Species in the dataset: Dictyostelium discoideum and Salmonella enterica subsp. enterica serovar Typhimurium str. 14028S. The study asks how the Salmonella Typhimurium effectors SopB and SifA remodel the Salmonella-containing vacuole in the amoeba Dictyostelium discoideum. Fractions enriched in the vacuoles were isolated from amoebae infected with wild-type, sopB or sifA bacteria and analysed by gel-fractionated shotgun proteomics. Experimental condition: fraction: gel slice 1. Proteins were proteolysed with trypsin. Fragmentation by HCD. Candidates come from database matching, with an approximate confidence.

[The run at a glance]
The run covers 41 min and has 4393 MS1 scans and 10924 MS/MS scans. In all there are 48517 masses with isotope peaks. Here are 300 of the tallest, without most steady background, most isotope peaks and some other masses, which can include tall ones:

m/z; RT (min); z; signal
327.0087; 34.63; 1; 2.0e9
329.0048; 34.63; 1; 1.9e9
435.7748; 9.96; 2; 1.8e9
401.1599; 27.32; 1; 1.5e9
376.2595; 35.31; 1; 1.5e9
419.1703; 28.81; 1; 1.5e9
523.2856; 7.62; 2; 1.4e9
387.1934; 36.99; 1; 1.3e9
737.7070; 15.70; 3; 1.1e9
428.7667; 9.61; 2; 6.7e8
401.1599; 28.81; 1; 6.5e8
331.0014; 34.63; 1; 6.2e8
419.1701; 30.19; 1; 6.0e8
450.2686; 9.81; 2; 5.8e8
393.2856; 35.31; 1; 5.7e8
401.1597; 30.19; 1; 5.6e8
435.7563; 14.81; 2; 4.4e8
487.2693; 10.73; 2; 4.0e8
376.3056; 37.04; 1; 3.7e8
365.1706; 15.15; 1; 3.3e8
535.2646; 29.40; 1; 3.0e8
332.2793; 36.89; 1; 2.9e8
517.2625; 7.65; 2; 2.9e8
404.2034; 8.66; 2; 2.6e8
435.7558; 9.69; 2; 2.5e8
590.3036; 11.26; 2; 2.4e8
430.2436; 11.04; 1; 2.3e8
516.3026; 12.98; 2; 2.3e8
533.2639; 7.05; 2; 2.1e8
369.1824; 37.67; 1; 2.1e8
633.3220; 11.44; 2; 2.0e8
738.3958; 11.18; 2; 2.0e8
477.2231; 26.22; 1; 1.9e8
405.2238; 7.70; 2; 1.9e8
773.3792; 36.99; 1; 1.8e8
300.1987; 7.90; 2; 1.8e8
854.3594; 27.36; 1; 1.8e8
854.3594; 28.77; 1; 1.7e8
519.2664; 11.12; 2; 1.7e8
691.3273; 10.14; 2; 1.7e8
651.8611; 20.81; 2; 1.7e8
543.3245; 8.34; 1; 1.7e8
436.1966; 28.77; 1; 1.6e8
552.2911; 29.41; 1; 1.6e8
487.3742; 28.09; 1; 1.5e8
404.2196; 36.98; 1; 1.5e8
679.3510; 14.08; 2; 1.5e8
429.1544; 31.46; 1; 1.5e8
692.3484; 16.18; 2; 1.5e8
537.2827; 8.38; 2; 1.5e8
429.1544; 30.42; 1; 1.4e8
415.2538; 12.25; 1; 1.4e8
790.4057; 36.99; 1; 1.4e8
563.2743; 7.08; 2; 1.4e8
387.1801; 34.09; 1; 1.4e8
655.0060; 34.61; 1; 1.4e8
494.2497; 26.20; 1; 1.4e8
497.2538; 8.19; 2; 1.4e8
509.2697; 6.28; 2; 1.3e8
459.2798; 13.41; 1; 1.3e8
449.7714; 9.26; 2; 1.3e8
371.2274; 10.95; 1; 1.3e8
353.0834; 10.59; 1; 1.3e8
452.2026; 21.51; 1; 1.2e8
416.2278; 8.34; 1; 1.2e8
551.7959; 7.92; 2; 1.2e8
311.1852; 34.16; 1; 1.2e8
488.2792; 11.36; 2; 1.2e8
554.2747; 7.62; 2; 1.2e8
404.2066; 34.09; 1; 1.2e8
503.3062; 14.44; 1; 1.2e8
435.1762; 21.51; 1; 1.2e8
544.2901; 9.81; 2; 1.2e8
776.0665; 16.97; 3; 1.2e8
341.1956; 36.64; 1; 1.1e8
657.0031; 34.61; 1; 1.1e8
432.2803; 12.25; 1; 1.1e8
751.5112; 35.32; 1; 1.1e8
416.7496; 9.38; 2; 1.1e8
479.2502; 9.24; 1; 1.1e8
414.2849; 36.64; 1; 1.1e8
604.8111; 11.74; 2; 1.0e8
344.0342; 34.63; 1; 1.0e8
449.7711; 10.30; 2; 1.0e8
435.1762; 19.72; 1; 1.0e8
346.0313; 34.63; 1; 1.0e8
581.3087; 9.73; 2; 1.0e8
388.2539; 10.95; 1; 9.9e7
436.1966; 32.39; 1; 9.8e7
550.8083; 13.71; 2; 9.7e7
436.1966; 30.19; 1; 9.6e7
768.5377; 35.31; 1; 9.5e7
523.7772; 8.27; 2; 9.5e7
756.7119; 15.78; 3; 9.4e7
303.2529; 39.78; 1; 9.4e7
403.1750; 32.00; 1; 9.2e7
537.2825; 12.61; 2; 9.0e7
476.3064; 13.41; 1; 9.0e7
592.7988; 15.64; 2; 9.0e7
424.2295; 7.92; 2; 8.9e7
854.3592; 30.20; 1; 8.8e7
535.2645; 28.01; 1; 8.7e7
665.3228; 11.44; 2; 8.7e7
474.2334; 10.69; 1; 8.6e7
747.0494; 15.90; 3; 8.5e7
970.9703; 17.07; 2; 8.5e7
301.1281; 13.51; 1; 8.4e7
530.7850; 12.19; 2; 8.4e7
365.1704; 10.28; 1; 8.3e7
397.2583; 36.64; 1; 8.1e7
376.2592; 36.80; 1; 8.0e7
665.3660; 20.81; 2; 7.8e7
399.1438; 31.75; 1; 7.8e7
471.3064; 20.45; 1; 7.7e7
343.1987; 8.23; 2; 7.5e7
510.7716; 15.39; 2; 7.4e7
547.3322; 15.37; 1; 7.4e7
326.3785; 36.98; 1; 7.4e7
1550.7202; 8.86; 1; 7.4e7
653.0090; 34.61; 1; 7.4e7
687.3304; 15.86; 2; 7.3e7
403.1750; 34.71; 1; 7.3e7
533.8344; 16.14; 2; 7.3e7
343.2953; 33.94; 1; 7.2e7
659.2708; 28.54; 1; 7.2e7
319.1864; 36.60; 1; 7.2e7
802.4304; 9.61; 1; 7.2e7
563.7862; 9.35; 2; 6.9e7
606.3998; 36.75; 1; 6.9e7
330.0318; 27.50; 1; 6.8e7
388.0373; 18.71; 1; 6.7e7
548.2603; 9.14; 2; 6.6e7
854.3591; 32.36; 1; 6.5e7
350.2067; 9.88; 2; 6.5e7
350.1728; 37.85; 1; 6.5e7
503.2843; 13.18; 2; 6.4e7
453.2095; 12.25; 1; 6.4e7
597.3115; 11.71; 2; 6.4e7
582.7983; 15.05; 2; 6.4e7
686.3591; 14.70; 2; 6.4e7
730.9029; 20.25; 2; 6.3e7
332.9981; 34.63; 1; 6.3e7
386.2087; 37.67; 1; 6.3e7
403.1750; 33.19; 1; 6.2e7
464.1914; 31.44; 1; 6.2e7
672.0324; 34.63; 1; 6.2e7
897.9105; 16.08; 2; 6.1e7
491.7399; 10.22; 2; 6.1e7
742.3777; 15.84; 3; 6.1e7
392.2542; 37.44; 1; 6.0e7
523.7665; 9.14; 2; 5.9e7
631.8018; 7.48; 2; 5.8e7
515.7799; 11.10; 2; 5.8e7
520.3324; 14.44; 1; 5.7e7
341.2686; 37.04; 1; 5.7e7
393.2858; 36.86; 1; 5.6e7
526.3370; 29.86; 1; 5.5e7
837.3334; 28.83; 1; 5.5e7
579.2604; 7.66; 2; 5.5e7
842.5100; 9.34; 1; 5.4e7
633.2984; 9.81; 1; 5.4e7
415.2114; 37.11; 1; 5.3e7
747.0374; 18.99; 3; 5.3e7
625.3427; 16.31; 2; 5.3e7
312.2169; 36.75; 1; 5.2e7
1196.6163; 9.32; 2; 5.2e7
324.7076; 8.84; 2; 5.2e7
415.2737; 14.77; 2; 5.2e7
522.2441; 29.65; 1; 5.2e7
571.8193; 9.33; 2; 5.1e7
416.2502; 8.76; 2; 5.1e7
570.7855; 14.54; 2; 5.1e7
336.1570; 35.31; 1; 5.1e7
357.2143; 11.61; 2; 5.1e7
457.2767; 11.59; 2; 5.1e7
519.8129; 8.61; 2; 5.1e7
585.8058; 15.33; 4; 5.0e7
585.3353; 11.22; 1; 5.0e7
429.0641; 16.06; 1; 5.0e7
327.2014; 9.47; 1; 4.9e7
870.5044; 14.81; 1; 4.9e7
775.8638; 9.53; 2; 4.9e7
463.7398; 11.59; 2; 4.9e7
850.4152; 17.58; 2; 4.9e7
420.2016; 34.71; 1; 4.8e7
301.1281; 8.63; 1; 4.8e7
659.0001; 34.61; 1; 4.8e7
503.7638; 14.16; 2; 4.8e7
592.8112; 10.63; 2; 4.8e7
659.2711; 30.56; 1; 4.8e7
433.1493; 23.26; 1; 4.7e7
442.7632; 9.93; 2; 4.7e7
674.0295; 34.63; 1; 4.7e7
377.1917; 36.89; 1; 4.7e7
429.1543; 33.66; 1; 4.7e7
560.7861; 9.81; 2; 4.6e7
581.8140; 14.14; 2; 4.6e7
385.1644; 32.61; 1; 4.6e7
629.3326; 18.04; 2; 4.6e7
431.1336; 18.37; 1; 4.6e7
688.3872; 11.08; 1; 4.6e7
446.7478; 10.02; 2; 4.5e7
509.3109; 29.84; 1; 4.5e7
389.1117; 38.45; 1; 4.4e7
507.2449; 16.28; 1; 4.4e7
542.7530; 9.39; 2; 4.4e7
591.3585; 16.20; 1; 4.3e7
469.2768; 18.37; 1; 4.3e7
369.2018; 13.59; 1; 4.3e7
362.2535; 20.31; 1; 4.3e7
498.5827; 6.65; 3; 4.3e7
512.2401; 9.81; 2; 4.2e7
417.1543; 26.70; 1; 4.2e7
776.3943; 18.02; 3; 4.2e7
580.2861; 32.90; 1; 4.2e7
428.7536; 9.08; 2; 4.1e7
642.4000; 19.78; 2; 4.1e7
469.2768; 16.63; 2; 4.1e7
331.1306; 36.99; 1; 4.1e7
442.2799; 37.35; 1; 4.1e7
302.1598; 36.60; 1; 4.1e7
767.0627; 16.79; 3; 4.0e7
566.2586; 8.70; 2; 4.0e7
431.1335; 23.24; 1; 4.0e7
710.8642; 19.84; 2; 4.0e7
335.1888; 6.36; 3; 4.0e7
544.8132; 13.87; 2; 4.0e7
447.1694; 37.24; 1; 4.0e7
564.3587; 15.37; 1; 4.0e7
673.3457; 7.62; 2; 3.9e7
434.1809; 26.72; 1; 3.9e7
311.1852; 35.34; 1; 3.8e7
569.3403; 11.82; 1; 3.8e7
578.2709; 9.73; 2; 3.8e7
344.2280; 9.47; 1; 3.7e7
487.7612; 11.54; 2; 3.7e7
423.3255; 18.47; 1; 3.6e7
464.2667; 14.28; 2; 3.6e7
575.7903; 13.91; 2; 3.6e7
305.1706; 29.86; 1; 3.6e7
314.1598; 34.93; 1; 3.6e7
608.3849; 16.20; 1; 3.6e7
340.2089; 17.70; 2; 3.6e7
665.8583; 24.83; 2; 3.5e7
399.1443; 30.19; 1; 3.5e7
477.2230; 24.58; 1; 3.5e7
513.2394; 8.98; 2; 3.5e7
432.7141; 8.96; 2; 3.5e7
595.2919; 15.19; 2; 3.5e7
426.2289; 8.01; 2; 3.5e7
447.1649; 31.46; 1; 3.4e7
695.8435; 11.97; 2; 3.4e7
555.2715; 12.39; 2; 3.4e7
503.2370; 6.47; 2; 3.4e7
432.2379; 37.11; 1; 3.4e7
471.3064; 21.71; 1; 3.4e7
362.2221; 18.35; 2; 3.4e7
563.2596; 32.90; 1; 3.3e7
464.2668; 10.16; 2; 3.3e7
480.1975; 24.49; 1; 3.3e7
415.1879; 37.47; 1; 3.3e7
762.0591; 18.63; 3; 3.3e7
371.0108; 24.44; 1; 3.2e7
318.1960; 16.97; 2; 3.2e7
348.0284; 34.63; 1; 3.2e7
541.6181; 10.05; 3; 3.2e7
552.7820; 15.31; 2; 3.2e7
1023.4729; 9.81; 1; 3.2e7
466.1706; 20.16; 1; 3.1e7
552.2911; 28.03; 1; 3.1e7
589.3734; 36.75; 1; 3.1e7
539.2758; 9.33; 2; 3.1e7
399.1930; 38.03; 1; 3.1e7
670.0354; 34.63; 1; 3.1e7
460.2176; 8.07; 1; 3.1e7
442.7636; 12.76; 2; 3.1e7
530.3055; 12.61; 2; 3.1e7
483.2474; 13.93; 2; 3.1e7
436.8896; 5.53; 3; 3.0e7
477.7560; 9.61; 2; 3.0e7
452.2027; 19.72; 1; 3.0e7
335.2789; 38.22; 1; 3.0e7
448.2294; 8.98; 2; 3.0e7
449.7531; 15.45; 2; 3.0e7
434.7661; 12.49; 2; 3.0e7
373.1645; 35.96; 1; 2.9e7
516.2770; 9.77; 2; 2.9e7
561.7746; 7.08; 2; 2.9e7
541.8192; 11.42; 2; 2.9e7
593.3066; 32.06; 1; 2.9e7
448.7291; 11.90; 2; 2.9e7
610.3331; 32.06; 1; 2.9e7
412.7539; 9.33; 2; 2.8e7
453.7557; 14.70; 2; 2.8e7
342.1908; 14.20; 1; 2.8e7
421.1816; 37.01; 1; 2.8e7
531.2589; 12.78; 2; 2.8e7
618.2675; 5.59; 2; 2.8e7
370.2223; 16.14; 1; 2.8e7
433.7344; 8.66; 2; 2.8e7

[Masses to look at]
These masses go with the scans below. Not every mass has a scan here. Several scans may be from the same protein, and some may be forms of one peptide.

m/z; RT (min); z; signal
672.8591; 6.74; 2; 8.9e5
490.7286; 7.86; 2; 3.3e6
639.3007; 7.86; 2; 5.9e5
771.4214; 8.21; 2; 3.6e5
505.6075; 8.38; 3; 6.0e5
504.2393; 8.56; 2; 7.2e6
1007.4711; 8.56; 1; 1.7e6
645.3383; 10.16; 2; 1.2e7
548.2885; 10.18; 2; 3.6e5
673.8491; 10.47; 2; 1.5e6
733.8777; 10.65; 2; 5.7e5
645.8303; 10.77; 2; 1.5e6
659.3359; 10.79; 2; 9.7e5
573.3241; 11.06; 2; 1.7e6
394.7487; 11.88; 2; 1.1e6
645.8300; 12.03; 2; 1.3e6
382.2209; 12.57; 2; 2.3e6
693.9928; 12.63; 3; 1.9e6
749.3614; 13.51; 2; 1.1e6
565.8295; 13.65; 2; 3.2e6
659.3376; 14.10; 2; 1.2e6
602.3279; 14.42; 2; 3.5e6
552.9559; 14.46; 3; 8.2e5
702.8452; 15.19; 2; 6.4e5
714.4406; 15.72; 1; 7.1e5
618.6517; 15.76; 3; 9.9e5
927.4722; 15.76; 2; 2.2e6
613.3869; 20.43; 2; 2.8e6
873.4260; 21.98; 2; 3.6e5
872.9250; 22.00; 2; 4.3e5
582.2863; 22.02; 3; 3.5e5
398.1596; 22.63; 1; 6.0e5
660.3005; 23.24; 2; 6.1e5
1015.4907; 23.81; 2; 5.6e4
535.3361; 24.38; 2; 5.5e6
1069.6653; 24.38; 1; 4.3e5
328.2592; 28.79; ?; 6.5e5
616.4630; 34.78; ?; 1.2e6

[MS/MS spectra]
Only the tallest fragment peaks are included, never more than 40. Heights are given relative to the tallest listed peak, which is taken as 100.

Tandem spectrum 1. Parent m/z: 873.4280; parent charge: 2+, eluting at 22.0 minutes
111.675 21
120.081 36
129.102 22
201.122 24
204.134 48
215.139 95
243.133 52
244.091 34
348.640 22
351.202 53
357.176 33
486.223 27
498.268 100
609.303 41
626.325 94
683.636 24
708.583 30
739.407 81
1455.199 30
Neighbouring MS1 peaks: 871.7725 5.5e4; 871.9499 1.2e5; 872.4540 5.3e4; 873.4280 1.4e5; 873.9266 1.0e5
Peak identities: y2 at 204.134; y3 at 351.202; y4 at 498.268; y5 at 626.325; y6 at 739.407; b2 at 243.133; b3 at 357.176; b4 at 486.223; y1-H2O at 129.102; y5-NH3 at 609.303; a2 at 215.139; EN internal at 244.091; imm F at 120.081
Top hit: IENEEDYLIQFFGK via the M+1 peak 99%
From: Protein-S-isoprenylcysteine O-methyltransferase (icmt-1, Q558K8)

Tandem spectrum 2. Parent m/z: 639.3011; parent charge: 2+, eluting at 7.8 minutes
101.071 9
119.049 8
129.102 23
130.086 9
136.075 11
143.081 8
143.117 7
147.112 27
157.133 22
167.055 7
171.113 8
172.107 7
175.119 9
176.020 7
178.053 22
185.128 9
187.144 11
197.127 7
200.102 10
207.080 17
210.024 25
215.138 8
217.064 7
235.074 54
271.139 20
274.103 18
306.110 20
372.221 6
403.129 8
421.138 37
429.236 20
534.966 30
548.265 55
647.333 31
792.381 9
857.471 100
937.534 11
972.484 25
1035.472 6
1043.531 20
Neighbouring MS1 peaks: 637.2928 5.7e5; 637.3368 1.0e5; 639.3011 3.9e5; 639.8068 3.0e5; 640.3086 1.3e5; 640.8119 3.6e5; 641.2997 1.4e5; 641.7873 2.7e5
Peak identities: y1 at 147.112; y5 at 548.265; y6 at 647.333; y8 at 857.471; y8^2+ at 429.236; y10 at 1043.531; b2 at 235.074; b3 at 306.110; b4 at 421.138; y1-H2O at 129.102; y1-NH3 at 130.086; b2-H2O at 217.064; b4-H2O at 403.129; a2 at 207.080; SAD internal at 274.103; imm Q at 101.071
Top hit: M(+15.99)SADPLVGEQSK 90%
From: SH3 domain-containing protein (docD, Q54PB7)

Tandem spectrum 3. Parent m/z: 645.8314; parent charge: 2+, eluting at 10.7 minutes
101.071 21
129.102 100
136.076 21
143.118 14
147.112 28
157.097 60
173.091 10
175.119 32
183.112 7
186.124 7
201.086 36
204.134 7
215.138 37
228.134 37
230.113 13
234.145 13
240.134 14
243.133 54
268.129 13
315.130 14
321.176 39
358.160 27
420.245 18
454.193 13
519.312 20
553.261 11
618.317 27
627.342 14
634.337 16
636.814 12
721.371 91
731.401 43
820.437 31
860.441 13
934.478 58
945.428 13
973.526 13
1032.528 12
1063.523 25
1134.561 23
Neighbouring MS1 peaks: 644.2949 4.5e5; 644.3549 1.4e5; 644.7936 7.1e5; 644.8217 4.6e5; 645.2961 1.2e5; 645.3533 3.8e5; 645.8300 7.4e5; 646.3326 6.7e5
Peak identities: y1 at 147.112; y2 at 234.145; y3 at 321.176; y4 at 420.245; y5 at 519.312; y6 at 634.337; y7 at 721.371; y8 at 820.437; y9 at 934.478; y10 at 1063.523; y11 at 1134.561; b2 at 157.097; b3 at 228.134; b5-NH3 at 454.193; b6-NH3 at 553.261; a2 at 129.102; AE-CO internal at 173.091; AE internal at 201.086; AEN internal at 315.130
Top hit: GVAENVSN(+0.98)VVSSK 99%
From: Reticulon-like protein (rtnlc, Q54CA6)

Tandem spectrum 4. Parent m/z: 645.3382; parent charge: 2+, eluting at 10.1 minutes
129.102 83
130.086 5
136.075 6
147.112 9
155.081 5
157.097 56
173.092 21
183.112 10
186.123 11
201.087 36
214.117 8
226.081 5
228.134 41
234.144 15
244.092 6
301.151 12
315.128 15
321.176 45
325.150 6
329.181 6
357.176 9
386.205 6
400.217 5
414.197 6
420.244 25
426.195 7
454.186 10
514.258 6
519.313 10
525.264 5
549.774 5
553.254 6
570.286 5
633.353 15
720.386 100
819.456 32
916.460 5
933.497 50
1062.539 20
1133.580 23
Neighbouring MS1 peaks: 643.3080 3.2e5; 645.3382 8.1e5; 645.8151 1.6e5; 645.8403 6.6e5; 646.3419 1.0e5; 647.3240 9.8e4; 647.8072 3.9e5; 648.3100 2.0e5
Against scan 3, this peptide measures about 0.99 Da lighter. The peaks in common include that scan's b2, b3, y1, y2, y3, y4 and y5. Shifted by that mass: that scan's y6 to 633.353, y7 to 720.386, y8 to 819.456, y9 to 933.497, y10 to 1062.539.
Peak identities: y1 at 147.112; y2 at 234.144; y3 at 321.176; y4 at 420.244; y5 at 519.313; y6 at 633.353; y7 at 720.386; y8 at 819.456; y9 at 933.497; y10 at 1062.539; y11 at 1133.580; b2 at 157.097; b3 at 228.134; b4 at 357.176; b6 at 570.286; y1-NH3 at 130.086; b6-NH3 at 553.254; a2 at 129.102; a4 at 329.181; AE-CO internal at 173.092; NV-CO internal at 186.123; AE internal at 201.087; NV internal at 214.117; EN-H2O internal at 226.081; EN internal at 244.092; NVS internal at 301.151; AEN internal at 315.128; VSNV internal at 400.217; VAEN internal at 414.197
Top hit: GVAENVSNVVSSK 99%
From: Reticulon-like protein (rtnlc, Q54CA6)

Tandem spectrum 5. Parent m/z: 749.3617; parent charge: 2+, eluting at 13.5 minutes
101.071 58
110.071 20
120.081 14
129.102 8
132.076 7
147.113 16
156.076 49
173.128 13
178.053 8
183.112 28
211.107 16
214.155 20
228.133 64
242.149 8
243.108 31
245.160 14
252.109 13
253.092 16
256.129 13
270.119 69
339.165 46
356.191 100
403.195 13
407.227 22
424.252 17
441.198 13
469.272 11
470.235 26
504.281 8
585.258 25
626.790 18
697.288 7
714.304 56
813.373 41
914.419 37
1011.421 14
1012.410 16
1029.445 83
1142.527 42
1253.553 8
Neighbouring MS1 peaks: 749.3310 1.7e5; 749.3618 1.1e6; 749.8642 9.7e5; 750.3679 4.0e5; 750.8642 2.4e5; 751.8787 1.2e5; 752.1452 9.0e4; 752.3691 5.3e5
Peak identities: y1 at 156.076; y2 at 270.119; y4 at 470.235; y5 at 585.258; y6 at 714.304; y7 at 813.373; y8 at 914.419; y9 at 1029.445; y10 at 1142.527; b2 at 228.133; b3 at 356.191; b4 at 469.272; y2-H2O at 252.109; y2-NH3 at 253.092; y9-NH3 at 1012.410; y11-NH3 at 1253.553; y11-H2O^2+ at 626.790; b2-NH3 at 211.107; b3-NH3 at 339.165; QL-CO internal at 214.155; QL internal at 242.149; NQ internal at 243.108; imm Q at 101.071; imm H at 110.071
Top hit: LNQLDTVEDSINH 99%
From: Cationic amino acid transporter C-terminal domain-containing protein (ctrC, Q54F04)

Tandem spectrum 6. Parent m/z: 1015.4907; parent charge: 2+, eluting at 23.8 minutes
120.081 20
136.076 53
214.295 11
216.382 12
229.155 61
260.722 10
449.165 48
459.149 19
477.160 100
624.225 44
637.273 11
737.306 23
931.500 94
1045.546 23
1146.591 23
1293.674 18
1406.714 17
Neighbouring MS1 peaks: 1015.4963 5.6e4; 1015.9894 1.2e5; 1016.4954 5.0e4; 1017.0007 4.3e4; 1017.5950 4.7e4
Peak identities: y9 at 931.500; y10 at 1045.546; y11 at 1146.591; y12 at 1293.674; b4 at 477.160; b5 at 624.225; b6 at 737.306; b4-H2O at 459.149; a4 at 449.165; imm F at 120.081; imm Y at 136.076
Top hit: (-17.03)-QDSYFLFTNPSVDLTTAK 90%
From: Phosphatidylinositol-3-phosphatase SAC1 (sac1, Q55AW9)

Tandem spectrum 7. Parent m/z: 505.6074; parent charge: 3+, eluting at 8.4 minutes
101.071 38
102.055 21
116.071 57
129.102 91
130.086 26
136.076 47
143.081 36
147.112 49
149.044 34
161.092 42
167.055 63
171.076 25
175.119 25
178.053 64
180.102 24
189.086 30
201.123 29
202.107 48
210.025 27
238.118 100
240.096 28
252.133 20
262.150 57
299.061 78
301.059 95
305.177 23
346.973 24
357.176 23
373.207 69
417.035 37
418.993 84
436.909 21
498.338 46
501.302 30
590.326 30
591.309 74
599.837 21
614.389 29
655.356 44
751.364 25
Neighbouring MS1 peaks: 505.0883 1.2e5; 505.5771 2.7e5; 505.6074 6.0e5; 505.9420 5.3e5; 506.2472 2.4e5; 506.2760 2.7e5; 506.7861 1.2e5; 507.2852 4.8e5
Peak identities: y1 at 147.112; y3 at 373.207; y4 at 501.302; y5 at 614.389; y10^2+ at 599.837; b2 at 189.086; y1-H2O at 129.102; y1-NH3 at 130.086; y11-NH3^2+ at 655.356; b2-H2O at 171.076; a2 at 161.092; QEV internal at 357.176; imm Q at 101.071; imm E at 102.055
Top hit: STQEVEQVIKPEK 99%
From: Probable H/ACA ribonucleoprotein complex subunit 4 (nola4, Q54T81)

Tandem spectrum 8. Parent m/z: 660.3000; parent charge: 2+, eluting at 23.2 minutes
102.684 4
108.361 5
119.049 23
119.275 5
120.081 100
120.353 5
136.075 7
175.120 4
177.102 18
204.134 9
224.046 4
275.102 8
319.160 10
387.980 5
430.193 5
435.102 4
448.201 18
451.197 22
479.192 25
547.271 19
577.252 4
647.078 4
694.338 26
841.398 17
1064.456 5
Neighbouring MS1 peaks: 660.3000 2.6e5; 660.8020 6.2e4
Peak identities: y2 at 204.134; y3 at 319.160; y4 at 448.201; y5 at 547.271; y6 at 694.338; y7 at 841.398; b2 at 275.102; b4 at 479.192; y4-H2O at 430.193; a4 at 451.197; imm F at 120.081; imm Y at 136.075
Top hit: (-17.03)-QYGFFFVEDGK 99%
From: Phosphatidylinositol-3-phosphatase SAC1 (sac1, Q55AW9)

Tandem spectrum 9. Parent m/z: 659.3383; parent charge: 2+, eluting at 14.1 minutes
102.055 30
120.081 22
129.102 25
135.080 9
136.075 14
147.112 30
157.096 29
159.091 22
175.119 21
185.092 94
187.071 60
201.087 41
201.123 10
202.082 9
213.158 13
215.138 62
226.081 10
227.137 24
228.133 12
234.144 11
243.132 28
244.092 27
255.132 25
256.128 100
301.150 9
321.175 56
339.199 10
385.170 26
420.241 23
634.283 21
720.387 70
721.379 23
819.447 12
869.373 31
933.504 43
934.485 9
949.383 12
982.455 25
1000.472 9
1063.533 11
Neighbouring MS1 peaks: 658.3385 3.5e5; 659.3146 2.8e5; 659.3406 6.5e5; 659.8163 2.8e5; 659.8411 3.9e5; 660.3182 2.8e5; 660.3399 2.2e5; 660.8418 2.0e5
Compared with scan 4, this peptide measures about 28.00 Da heavier. The peaks in common include that scan's y1, y2, y3, y4, y7, y8 and y9. Shifted by that mass: scan 4's b2 to 185.092, b3 to 256.128, b4 to 385.170.
Peak identities: y1 at 147.112; y2 at 234.144; y3 at 321.175; y4 at 420.241; y7 at 720.387; y8 at 819.447; y9 at 933.504; b2 at 185.092; b3 at 256.128; b4 at 385.170; y1-H2O at 129.102; a2 at 157.096; a3 at 228.133; AE internal at 201.087; SN internal at 202.082; EN-H2O internal at 226.081; EN internal at 244.092; NVS internal at 301.150; imm E at 102.055
Top hit: (+27.99)-GVAENVSNVVSSK 85%
From: Reticulon-like protein (rtnlc, Q54CA6)

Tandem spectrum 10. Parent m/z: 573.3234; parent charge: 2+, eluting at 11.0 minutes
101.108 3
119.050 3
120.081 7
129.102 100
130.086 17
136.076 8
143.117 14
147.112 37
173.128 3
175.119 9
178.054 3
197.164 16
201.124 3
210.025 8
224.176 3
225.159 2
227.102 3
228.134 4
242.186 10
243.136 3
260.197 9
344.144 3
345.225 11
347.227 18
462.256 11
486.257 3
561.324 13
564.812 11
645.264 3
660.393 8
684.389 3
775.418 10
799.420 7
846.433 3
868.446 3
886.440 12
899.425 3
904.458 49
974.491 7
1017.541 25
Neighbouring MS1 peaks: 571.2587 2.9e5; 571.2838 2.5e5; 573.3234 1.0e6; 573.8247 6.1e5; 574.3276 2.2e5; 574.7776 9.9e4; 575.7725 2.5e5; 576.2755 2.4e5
Peak identities: y1 at 147.112; y2 at 260.197; y3 at 347.227; y4 at 462.256; y5 at 561.324; y6 at 660.393; y7 at 775.418; y8 at 904.458; y9 at 1017.541; b2 at 242.186; b4 at 486.257; b6 at 684.389; b7 at 799.420; b8 at 886.440; y1-H2O at 129.102; y1-NH3 at 130.086; b2-H2O at 224.176; b2-NH3 at 225.159; b8-H2O at 868.446; a1 at 101.108; p-NH3^2+ at 564.812; SI-CO internal at 173.128; SI internal at 201.124; IE internal at 243.136; EDV internal at 344.144
Top hit: KIEDVVDSIK 99%
From: Emp24/gp25L/p24 family protein (empD, Q769F6)

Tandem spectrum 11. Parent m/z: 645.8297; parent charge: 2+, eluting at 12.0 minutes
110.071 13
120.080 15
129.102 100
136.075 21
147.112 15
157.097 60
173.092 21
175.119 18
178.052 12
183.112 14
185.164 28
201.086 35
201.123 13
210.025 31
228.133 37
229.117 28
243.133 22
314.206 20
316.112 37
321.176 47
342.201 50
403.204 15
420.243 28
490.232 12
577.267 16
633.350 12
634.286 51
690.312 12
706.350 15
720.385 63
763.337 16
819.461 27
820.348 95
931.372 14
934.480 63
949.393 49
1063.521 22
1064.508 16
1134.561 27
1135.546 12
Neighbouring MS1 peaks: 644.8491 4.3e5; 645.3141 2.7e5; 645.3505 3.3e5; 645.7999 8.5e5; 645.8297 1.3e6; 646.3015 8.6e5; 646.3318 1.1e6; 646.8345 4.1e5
The same precursor as scan 3. A modification may sit on another residue here, which would move the fragments between the two sites. The peaks in common include scan 3's b2, b3, y1, y3, y4, y9, y10 and y11.
Peak identities: y1 at 147.112; y3 at 321.176; y4 at 420.243; y6 at 633.350; y7 at 720.385; y8 at 819.461; y9 at 934.480; y10 at 1063.521; y11 at 1134.561; b2 at 157.097; b3 at 228.133; a2 at 129.102; AE-CO internal at 173.092; AE internal at 201.086; AEN(+0.98) internal at 316.112
Top hit: GVAEN(+0.98)VSNVVSSK 99%
From: Reticulon-like protein (rtnlc, Q54CA6)

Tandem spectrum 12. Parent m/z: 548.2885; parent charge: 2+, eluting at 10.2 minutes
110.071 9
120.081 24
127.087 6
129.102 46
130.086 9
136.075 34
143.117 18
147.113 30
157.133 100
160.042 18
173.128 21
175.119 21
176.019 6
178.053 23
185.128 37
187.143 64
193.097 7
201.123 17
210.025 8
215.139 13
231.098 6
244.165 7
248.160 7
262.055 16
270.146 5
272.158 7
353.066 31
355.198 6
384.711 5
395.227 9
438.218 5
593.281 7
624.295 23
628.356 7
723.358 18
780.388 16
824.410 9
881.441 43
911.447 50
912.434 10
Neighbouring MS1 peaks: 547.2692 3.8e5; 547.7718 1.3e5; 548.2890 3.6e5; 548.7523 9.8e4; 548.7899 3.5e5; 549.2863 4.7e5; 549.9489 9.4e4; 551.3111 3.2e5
Peak identities: y1 at 147.113; y2 at 248.160; y3 at 395.227; y5 at 624.295; y6 at 723.358; y7 at 824.410; y8 at 911.447; b2 at 185.128; b3 at 272.158; y1-H2O at 129.102; y1-NH3 at 130.086; b4-H2O at 355.198; a2 at 157.133; a3 at 244.165; LS-CO internal at 173.128; LS internal at 201.123; imm F at 120.081
Top hit: ALSTVNDFTK 98%
From: RhoGEF domain-containing protein (gxcCC, Q54XA7)

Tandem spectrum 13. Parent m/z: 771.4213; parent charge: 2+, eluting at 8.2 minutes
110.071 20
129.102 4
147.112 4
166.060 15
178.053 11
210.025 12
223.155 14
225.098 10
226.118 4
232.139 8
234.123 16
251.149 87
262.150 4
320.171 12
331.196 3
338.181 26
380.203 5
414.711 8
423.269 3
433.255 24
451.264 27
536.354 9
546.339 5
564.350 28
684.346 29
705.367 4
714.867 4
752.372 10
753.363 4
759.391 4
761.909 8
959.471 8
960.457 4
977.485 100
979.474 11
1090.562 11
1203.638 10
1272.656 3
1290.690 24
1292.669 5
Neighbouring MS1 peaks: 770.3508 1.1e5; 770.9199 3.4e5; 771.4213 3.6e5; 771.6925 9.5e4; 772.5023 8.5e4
Peak identities: y1 at 147.112; y7 at 752.372; y9 at 977.485; y10 at 1090.562; y11 at 1203.638; y12 at 1290.690; b2 at 251.149; b3 at 338.181; b4 at 451.264; b5 at 564.350; y1-H2O at 129.102; y9-H2O at 959.471; y9-NH3 at 960.457; y12-H2O at 1272.656; y13-H2O^2+ at 705.367; b3-H2O at 320.171; b4-H2O at 433.255; b5-H2O at 546.339; a2 at 223.155; a4 at 423.269; a5 at 536.354; p-H2O^2+ at 761.909; HS internal at 225.098; PQ internal at 226.118; imm H at 110.071
Top hit: LHSLIPQSQTTSTK via the M+1 peak 90%
From: Reticulon-like protein (rtnlc, Q54CA6)

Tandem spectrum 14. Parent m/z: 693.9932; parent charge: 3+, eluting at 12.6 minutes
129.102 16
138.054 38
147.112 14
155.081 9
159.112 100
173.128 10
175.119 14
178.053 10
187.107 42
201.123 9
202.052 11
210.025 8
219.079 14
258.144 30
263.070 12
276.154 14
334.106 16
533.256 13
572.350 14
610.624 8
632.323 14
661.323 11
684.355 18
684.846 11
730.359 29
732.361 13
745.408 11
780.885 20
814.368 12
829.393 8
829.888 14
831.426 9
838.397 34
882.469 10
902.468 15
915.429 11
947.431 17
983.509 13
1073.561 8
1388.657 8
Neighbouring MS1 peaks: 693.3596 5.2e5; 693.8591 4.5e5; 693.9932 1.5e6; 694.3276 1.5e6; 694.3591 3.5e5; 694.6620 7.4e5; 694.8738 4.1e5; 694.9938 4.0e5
Peak identities: y1 at 147.112; y2 at 276.154; y4 at 533.256; y5 at 632.323; y6 at 745.408; y7 at 882.469; y8 at 983.509; y13^2+ at 730.359; y14^2+ at 780.885; y17^2+ at 947.431; b2 at 187.107; b3 at 258.144; b16^2+ at 838.397; y1-H2O at 129.102; y17-CH4SO^2+ at 915.429; a2 at 159.112; AM(+15.99) internal at 219.079; M(+15.99)D internal at 263.070; AM(+15.99)D internal at 334.106
Top hit: SVAM(+15.99)DTAGSNFTHLVQEEK 99%
From: Protein-S-isoprenylcysteine O-methyltransferase (icmt-1, Q558K8)
Probable co-eluting peptide: AQIGIAVAGATDAAR (2+), giving y1 at 175.119; y7 at 661.323; y8 at 732.361; y9 at 831.426; y10 at 902.468

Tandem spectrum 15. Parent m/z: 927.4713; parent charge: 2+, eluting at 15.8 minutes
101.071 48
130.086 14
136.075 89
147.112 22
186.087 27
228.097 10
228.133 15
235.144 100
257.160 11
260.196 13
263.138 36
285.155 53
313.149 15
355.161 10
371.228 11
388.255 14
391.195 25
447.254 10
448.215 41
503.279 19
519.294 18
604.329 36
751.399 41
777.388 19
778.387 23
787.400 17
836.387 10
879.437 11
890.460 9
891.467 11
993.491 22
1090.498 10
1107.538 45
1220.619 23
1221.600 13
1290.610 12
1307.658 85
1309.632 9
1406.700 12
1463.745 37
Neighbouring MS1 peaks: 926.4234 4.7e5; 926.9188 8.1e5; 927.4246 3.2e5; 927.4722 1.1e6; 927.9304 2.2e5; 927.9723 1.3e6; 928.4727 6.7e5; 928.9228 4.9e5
Peak identities: y1 at 147.112; y2 at 260.196; y3 at 388.255; y4 at 503.279; y5 at 604.329; y6 at 751.399; y8 at 993.491; y9 at 1107.538; y10 at 1220.619; y11 at 1307.658; y13 at 1463.745; b2 at 263.138; b3 at 391.195; b4 at 448.215; y1-NH3 at 130.086; y3-NH3 at 371.228; y9-NH3 at 1090.498; y11-NH3 at 1290.610; y14-H2O^2+ at 787.400; a2 at 235.144; QG internal at 186.087; VQ internal at 228.133; VQG internal at 285.155; imm Q at 101.071; imm Y at 136.075
Top hit: YVQGVSLNNQFTDQLK 99%
From: Reticulon-like protein (rtnlc, Q54CA6)

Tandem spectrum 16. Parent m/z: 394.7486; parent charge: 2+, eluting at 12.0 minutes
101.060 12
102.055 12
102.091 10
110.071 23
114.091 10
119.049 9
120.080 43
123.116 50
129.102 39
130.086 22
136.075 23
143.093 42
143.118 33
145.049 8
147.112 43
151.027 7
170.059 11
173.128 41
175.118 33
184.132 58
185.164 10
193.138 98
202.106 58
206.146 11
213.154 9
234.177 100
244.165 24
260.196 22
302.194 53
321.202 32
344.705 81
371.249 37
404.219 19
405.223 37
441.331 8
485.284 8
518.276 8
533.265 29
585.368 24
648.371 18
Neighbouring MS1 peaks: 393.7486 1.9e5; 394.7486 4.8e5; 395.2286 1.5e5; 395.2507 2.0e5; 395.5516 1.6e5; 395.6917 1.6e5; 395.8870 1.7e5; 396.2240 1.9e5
Peak identities: none made
Top hit: no peptide assigned

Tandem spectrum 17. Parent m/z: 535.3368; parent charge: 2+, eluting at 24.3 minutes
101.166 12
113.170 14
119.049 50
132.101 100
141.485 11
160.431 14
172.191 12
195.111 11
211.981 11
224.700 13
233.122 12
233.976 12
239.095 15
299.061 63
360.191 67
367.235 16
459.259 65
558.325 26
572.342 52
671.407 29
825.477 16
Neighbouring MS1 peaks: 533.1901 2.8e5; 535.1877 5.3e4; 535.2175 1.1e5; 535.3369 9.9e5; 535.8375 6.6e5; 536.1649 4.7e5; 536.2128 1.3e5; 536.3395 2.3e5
Peak identities: y1 at 132.101; b3 at 360.191; b4 at 459.259; b5 at 558.325; b6 at 671.407; b8 at 825.477; VLPG internal at 367.235; PYVVL internal at 572.342
Top hit: VPYVVLPGLI 99%
From: Delta(14)-sterol reductase (DDB_G0267448, Q55GJ9)

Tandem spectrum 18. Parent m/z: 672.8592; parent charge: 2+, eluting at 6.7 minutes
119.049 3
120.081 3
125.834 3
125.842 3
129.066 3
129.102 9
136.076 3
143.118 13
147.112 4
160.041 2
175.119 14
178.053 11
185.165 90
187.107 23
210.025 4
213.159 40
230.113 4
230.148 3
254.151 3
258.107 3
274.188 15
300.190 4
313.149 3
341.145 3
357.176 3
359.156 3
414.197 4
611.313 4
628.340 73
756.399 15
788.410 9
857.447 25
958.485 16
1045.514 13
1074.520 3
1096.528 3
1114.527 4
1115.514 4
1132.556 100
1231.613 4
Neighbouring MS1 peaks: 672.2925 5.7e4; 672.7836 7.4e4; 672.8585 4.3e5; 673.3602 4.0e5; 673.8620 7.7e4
Peak identities: y1 at 175.119; y2 at 274.188; y5 at 628.340; y6 at 756.399; y7 at 857.447; y8 at 958.485; y9 at 1045.514; y10 at 1132.556; y11 at 1231.613; b2 at 213.159; b3 at 300.190; y5-NH3 at 611.313; a2 at 185.165; VS internal at 187.107; TQ internal at 230.113; QE internal at 258.107; QEV internal at 357.176
Top hit: IVSSTTQPQEVR 99%
From: SH3 domain-containing protein (docD, Q54PB7)

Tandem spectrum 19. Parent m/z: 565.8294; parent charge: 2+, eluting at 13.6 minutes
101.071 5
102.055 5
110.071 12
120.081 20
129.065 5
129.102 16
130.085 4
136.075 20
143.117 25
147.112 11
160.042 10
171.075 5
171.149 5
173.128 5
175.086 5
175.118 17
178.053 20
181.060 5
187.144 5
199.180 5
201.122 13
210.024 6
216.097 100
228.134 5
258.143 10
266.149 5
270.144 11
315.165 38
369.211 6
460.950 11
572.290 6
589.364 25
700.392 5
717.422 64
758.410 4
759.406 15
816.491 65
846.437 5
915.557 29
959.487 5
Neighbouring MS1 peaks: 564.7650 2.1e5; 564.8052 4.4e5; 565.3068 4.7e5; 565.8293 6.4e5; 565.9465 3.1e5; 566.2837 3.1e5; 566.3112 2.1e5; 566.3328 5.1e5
Peak identities: y1 at 175.118; y5 at 589.364; y6 at 717.422; y7 at 816.491; y8 at 915.557; b2 at 216.097; b3 at 315.165; y6-NH3 at 700.392; SL-CO internal at 173.128; SL internal at 201.122; VQ internal at 228.134; imm Q at 101.071
Top hit: TNVVQSLITR 99%
From: Phosphatidylinositol-3-phosphatase SAC1 (sac1, Q55AW9)

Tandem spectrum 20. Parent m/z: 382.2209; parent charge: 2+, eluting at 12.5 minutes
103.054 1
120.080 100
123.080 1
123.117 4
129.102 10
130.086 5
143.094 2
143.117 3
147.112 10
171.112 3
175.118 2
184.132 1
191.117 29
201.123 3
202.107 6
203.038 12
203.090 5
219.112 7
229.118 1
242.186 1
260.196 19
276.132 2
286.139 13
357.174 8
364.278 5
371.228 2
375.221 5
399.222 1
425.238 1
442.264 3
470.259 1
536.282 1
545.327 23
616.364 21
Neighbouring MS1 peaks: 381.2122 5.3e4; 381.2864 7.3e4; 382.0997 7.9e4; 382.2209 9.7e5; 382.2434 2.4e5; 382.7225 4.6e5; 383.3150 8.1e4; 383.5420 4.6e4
Peak identities: y1 at 147.112; y2 at 260.196; y3 at 375.221; y5 at 545.327; y6 at 616.364; b2 at 219.112; b3 at 276.132; y1-H2O at 129.102; y1-NH3 at 130.086; y2-H2O at 242.186; a2 at 191.117; GL-CO internal at 143.117; GL internal at 171.112; LD-CO internal at 201.123; LD internal at 229.118; GLD internal at 286.139; AGLD internal at 357.174; GLDL internal at 399.222; imm F at 120.080
Top hit: FAGLDLK 95%
From: Delta(14)-sterol reductase (DDB_G0267448, Q55GJ9)

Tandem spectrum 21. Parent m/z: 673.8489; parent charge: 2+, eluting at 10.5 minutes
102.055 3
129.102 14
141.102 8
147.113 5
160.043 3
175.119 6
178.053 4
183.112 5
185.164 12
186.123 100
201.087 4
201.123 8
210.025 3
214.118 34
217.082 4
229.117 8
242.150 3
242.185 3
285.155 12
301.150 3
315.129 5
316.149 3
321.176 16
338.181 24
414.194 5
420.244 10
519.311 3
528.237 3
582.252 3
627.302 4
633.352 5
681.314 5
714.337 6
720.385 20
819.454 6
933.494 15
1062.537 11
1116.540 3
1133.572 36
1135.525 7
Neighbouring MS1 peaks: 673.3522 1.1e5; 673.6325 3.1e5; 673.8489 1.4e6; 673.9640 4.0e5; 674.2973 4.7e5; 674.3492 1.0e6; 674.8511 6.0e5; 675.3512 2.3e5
Compared with scan 4, this peptide measures about 57.02 Da heavier. The peaks in common include that scan's y4, y5, y6, y7, y8, y9, y10 and y11. Shifted by that mass: scan 4's b2 to 214.118, b3 to 285.155, b4 to 414.194, b6 to 627.302.
Peak identities: y1 at 147.113; y3 at 321.176; y4 at 420.244; y5 at 519.311; y6 at 633.352; y7 at 720.385; y8 at 819.454; y9 at 933.494; y10 at 1062.537; y11 at 1133.572; b2 at 214.118; b3 at 285.155; b4 at 414.194; b5 at 528.237; b6 at 627.302; b7 at 714.337; y1-H2O at 129.102; y11-NH3 at 1116.540; a2 at 186.123; AE internal at 201.087; NVS internal at 301.150; AEN internal at 315.129; imm E at 102.055
Top hit: (+57.02)-GVAENVSNVVSSK 70%
From: Reticulon-like protein (rtnlc, Q54CA6), if the peptide is right

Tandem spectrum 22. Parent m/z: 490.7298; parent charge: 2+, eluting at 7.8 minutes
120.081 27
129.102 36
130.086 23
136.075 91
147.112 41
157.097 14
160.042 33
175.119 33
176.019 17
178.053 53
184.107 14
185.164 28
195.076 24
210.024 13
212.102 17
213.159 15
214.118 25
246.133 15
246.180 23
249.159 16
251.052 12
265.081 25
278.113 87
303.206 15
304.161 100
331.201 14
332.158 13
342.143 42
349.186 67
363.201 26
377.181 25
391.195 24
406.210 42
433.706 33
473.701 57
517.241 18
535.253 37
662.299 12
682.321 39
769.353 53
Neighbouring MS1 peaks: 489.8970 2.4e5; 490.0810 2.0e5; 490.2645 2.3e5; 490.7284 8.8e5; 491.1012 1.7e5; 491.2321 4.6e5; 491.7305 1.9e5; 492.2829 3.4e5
Peak identities: y1 at 147.112; y2 at 246.180; y3 at 406.210; y4 at 535.253; y5 at 682.321; y6 at 769.353; y7^2+ at 433.706; b2 at 212.102; y1-H2O at 129.102; y1-NH3 at 130.086; y4-H2O at 517.241; b2-NH3 at 195.076; a2 at 184.107; PSF internal at 332.158; imm F at 120.081
Top hit: NPSFEC(+57.02)VK 99%
From: Reticulon-like protein (rtnlc, Q54CA6)

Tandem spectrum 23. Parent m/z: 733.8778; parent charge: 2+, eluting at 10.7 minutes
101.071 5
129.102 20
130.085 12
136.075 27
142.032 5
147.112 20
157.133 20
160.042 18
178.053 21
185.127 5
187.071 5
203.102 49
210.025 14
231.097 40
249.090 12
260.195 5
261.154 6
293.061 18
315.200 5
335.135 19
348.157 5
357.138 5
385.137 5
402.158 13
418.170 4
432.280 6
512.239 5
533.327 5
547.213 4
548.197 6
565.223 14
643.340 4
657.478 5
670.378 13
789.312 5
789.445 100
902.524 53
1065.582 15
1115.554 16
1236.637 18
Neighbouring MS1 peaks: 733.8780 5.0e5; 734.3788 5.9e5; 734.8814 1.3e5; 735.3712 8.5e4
Peak identities: y1 at 147.112; y2 at 260.195; y4 at 432.280; y5 at 533.327; y8 at 789.445; y9 at 902.524; y10 at 1065.582; y12 at 1236.637; b2 at 231.097; b4 at 402.158; b5 at 565.223; y1-H2O at 129.102; y1-NH3 at 130.085; b4-NH3 at 385.137; b5-H2O at 547.213; b5-NH3 at 548.197; a2 at 203.102; AL-CO internal at 157.133; AL internal at 185.127; EG internal at 187.071; GNY internal at 335.135; imm Q at 101.071; imm Y at 136.075
Top hit: TEGNYIGAQTTALK 99%
From: SH3 domain-containing protein (docD, Q54PB7)

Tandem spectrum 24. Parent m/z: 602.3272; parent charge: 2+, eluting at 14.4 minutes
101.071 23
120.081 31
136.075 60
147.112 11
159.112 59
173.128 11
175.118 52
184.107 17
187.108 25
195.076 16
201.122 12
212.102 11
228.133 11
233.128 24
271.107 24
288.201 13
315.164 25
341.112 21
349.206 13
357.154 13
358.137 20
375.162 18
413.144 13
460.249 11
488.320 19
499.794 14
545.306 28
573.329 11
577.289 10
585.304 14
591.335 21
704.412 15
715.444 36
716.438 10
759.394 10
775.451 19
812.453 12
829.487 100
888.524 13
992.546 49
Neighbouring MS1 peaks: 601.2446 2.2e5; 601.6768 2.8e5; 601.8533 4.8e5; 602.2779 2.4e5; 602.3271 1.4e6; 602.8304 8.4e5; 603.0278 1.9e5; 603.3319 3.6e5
Peak identities: y1 at 175.118; y2 at 288.201; y4 at 488.320; y6 at 715.444; y7 at 829.487; y8 at 992.546; y9^2+ at 545.306; b2 at 212.102; b3 at 375.162; y7-NH3 at 812.453; b2-NH3 at 195.076; b3-H2O at 357.154; b3-NH3 at 358.137; a2 at 184.107; SI-CO internal at 173.128; SI internal at 201.122; NL internal at 228.133; LNS internal at 315.164; imm Y at 136.075
Top hit: NPYNLNSIIR 99%
From: Cationic amino acid transporter C-terminal domain-containing protein (ctrC, Q54F04)

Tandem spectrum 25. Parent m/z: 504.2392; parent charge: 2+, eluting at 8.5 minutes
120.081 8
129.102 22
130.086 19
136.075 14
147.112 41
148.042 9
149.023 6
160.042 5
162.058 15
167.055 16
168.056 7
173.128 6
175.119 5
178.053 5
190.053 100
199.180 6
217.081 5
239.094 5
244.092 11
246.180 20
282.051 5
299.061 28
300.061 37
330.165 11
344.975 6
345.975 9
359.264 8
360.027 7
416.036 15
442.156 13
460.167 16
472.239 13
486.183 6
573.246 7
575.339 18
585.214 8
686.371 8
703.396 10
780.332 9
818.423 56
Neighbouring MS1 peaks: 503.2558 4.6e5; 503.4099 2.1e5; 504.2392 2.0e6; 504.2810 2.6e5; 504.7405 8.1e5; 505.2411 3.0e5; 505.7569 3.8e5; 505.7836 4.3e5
Peak identities: y1 at 147.112; y2 at 246.180; y3 at 359.264; y5 at 575.339; y6 at 703.396; y7 at 818.423; b1 at 190.053; y1-H2O at 129.102; y1-NH3 at 130.086; y6-NH3 at 686.371; b5-CH4SO at 585.214; a1 at 162.058; p-CH4SO^2+ at 472.239; SE internal at 217.081; DQ internal at 244.092; SEI internal at 330.165; DQSE internal at 460.167
Top hit: (+42.01)-M(+15.99)DQSEIVK 99%
From: Protein-S-isoprenylcysteine O-methyltransferase (icmt-1, Q558K8)

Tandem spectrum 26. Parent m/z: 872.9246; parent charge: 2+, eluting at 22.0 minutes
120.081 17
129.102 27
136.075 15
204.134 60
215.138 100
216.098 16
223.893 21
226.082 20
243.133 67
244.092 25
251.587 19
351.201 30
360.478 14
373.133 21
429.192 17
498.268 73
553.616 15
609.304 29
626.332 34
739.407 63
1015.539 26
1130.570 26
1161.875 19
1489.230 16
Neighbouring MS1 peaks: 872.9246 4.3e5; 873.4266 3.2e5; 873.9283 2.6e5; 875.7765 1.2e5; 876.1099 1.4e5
Peak identities: y2 at 204.134; y3 at 351.201; y4 at 498.268; y5 at 626.332; y6 at 739.407; y9 at 1130.570; b2 at 243.133; y1-H2O at 129.102; y5-NH3 at 609.304; a2 at 215.138; EN-CO internal at 216.098; EN-H2O internal at 226.082; EN internal at 244.092; ENE internal at 373.133; imm F at 120.081; imm Y at 136.075
Top hit: IENEEDYLIQFFGK 99%
From: Protein-S-isoprenylcysteine O-methyltransferase (icmt-1, Q558K8)

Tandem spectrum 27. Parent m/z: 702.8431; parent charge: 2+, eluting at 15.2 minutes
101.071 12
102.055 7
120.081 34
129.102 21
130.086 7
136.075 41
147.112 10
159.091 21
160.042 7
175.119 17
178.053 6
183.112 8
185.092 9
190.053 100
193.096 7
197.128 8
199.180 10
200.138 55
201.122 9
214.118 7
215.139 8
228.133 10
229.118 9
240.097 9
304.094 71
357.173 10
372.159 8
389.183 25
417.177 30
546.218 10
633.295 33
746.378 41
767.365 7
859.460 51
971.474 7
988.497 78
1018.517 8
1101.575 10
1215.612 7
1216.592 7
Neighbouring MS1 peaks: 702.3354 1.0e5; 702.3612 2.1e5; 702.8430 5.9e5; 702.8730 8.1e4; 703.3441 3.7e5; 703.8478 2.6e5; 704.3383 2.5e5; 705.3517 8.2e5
Peak identities: y1 at 175.119; y5 at 633.295; y6 at 746.378; y7 at 859.460; y8 at 988.497; y9 at 1101.575; y10 at 1215.612; b1 at 190.053; b2 at 304.094; b3 at 417.177; b4 at 546.218; y8-NH3 at 971.474; b2-CH4SO at 240.097; a3 at 389.183; NI-CO internal at 200.138; NI internal at 228.133; NIE internal at 357.173; imm E at 102.055
Top hit: (+42.01)-M(+15.99)NIELINTNER 99%
From: Phosphatidylinositol-3-phosphatase SAC1 (sac1, Q55AW9)

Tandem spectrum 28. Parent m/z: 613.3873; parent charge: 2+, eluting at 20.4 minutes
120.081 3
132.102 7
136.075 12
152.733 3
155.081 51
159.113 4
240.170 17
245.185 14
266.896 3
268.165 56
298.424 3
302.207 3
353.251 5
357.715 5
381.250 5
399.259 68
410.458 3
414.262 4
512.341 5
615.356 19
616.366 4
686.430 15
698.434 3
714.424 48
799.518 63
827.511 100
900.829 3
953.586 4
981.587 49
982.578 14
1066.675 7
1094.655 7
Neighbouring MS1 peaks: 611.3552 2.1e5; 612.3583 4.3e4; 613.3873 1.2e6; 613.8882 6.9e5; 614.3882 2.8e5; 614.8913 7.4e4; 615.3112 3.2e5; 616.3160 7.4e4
Against scan 17, this peptide measures about 156.10 Da heavier. The peaks in common include that scan's y1. Shifted by that mass: scan 17's b4 to 615.356 (b5 here), b5 to 714.424 (b6 here), b6 to 827.511 (b7 here), b8 to 981.587 (b9 here).
Peak identities: y1 at 132.102; y2 at 245.185; y3 at 302.207; y4 at 399.259; y5 at 512.341; b5 at 615.356; b6 at 714.424; b6^2+ at 357.715; b7 at 827.511; b7^2+ at 414.262; b9 at 981.587; b10 at 1094.655; y4-H2O at 381.250; a6 at 686.430; a7 at 799.518; a9 at 953.586; a10 at 1066.675; PG internal at 155.081; LPG internal at 268.165; imm Y at 136.075
Top hit: RVPYVVLPGLI 99%
From: Delta(14)-sterol reductase (DDB_G0267448, Q55GJ9)

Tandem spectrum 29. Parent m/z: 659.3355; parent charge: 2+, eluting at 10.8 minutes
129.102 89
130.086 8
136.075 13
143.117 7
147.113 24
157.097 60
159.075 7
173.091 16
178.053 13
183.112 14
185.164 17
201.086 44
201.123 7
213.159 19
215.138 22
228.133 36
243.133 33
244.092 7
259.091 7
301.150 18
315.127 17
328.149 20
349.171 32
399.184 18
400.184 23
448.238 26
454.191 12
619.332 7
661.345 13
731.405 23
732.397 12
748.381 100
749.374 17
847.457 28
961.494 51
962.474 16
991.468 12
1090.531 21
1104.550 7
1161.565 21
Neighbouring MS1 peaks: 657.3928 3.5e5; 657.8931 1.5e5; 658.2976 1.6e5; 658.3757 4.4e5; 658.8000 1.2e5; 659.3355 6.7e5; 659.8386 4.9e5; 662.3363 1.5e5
Peak identities: y1 at 147.113; y3 at 349.171; y4 at 448.238; y6 at 661.345; y7 at 748.381; y8 at 847.457; y9 at 961.494; y10 at 1090.531; y11 at 1161.565; b2 at 157.097; b3 at 228.133; y1-NH3 at 130.086; b5-NH3 at 454.191; a2 at 129.102; AE-CO internal at 173.091; AE internal at 201.086; EN internal at 244.092; NVS internal at 301.150; AEN internal at 315.127
Top hit: GVAENVSNVVSS(+27.99)K 45%; or GVAENVSNVVS(+27.99)SK 45%
Too few site-determining ions to place the modification firmly.
From: Reticulon-like protein (rtnlc, Q54CA6)

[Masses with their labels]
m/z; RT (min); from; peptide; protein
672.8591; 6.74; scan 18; IVSSTTQPQEVR; docD
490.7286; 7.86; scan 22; NPSFEC(+57.02)VK; rtnlc
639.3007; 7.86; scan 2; M(+15.99)SADPLVGEQSK; docD
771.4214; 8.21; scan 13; LHSLIPQSQTTSTK via the M+1 peak; rtnlc
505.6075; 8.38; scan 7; STQEVEQVIKPEK; nola4
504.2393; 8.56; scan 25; (+42.01)-M(+15.99)DQSEIVK; icmt-1
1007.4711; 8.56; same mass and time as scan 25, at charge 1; (+42.01)-M(+15.99)DQSEIVK; icmt-1
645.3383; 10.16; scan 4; GVAENVSNVVSSK; rtnlc
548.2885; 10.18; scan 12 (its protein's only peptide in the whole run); ALSTVNDFTK; gxcCC (rests on one peptide)
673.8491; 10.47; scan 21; (+57.02)-GVAENVSNVVSSK (uncertain); rtnlc, if the peptide is right
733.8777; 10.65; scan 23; TEGNYIGAQTTALK; docD
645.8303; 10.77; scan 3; GVAENVSN(+0.98)VVSSK; rtnlc
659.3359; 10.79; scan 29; GVAENVSNVVSS(+27.99)K (site uncertain); rtnlc
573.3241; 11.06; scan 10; KIEDVVDSIK; empD
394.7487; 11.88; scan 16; unknown; -
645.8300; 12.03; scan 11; GVAEN(+0.98)VSNVVSSK; rtnlc
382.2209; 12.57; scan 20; FAGLDLK; Delta(14)-sterol reductase (Q55GJ9)
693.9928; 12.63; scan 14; SVAM(+15.99)DTAGSNFTHLVQEEK; icmt-1
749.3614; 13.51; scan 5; LNQLDTVEDSINH; ctrC
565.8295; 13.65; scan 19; TNVVQSLITR; sac1
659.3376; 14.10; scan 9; (+27.99)-GVAENVSNVVSSK; rtnlc
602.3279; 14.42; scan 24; NPYNLNSIIR; ctrC
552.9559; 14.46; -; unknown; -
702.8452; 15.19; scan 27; (+42.01)-M(+15.99)NIELINTNER; sac1
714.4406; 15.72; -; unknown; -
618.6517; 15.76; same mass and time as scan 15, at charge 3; YVQGVSLNNQFTDQLK; rtnlc
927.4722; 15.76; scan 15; YVQGVSLNNQFTDQLK; rtnlc
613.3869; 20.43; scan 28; RVPYVVLPGLI; Delta(14)-sterol reductase (Q55GJ9)
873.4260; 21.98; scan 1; IENEEDYLIQFFGK via the M+1 peak; icmt-1
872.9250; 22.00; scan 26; IENEEDYLIQFFGK; icmt-1
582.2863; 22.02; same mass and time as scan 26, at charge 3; IENEEDYLIQFFGK; icmt-1
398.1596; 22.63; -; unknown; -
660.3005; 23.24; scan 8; (-17.03)-QYGFFFVEDGK; sac1
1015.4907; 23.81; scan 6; (-17.03)-QDSYFLFTNPSVDLTTAK; sac1
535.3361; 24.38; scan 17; VPYVVLPGLI; Delta(14)-sterol reductase (Q55GJ9)
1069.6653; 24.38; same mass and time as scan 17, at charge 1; VPYVVLPGLI; Delta(14)-sterol reductase (Q55GJ9)
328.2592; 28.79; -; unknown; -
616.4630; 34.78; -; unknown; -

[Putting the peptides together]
- Scans 1, 14, 25 and 26: 3 peptides of Protein-S-isoprenylcysteine O-methyltransferase (icmt-1, Q558K8). These scans cover residues 1-8, 134-152 and 207-220 of its 237 residues.
- Scans 2, 18 and 23: 3 peptides of SH3 domain-containing protein (docD, Q54PB7). These scans cover residues 167-178, 1021-1034 and 1408-1419 of its 1924 residues.
- Scans 3, 4, 9, 11, 13, 15, 22 and 29: 4 peptides of Reticulon-like protein (rtnlc, Q54CA6). These scans cover residues 50-62, 115-122, 182-197 and 300-313 of its 316 residues. Scan 21 may belong here too.
- Scans 5 and 24: 2 peptides of Cationic amino acid transporter C-terminal domain-containing protein (ctrC, Q54F04). These scans cover residues 15-24 and 534-546 of its 546 residues.
- Scans 6, 8, 19 and 27: 4 peptides of Phosphatidylinositol-3-phosphatase SAC1 (sac1, Q55AW9). These scans cover residues 1-11, 360-370, 390-399 and 486-503 of its 581 residues.
- Scans 17, 20 and 28: 3 peptides of Delta(14)-sterol reductase (DDB_G0267448, Q55GJ9). These scans cover residues 150-156 and 371-381 of its 381 residues.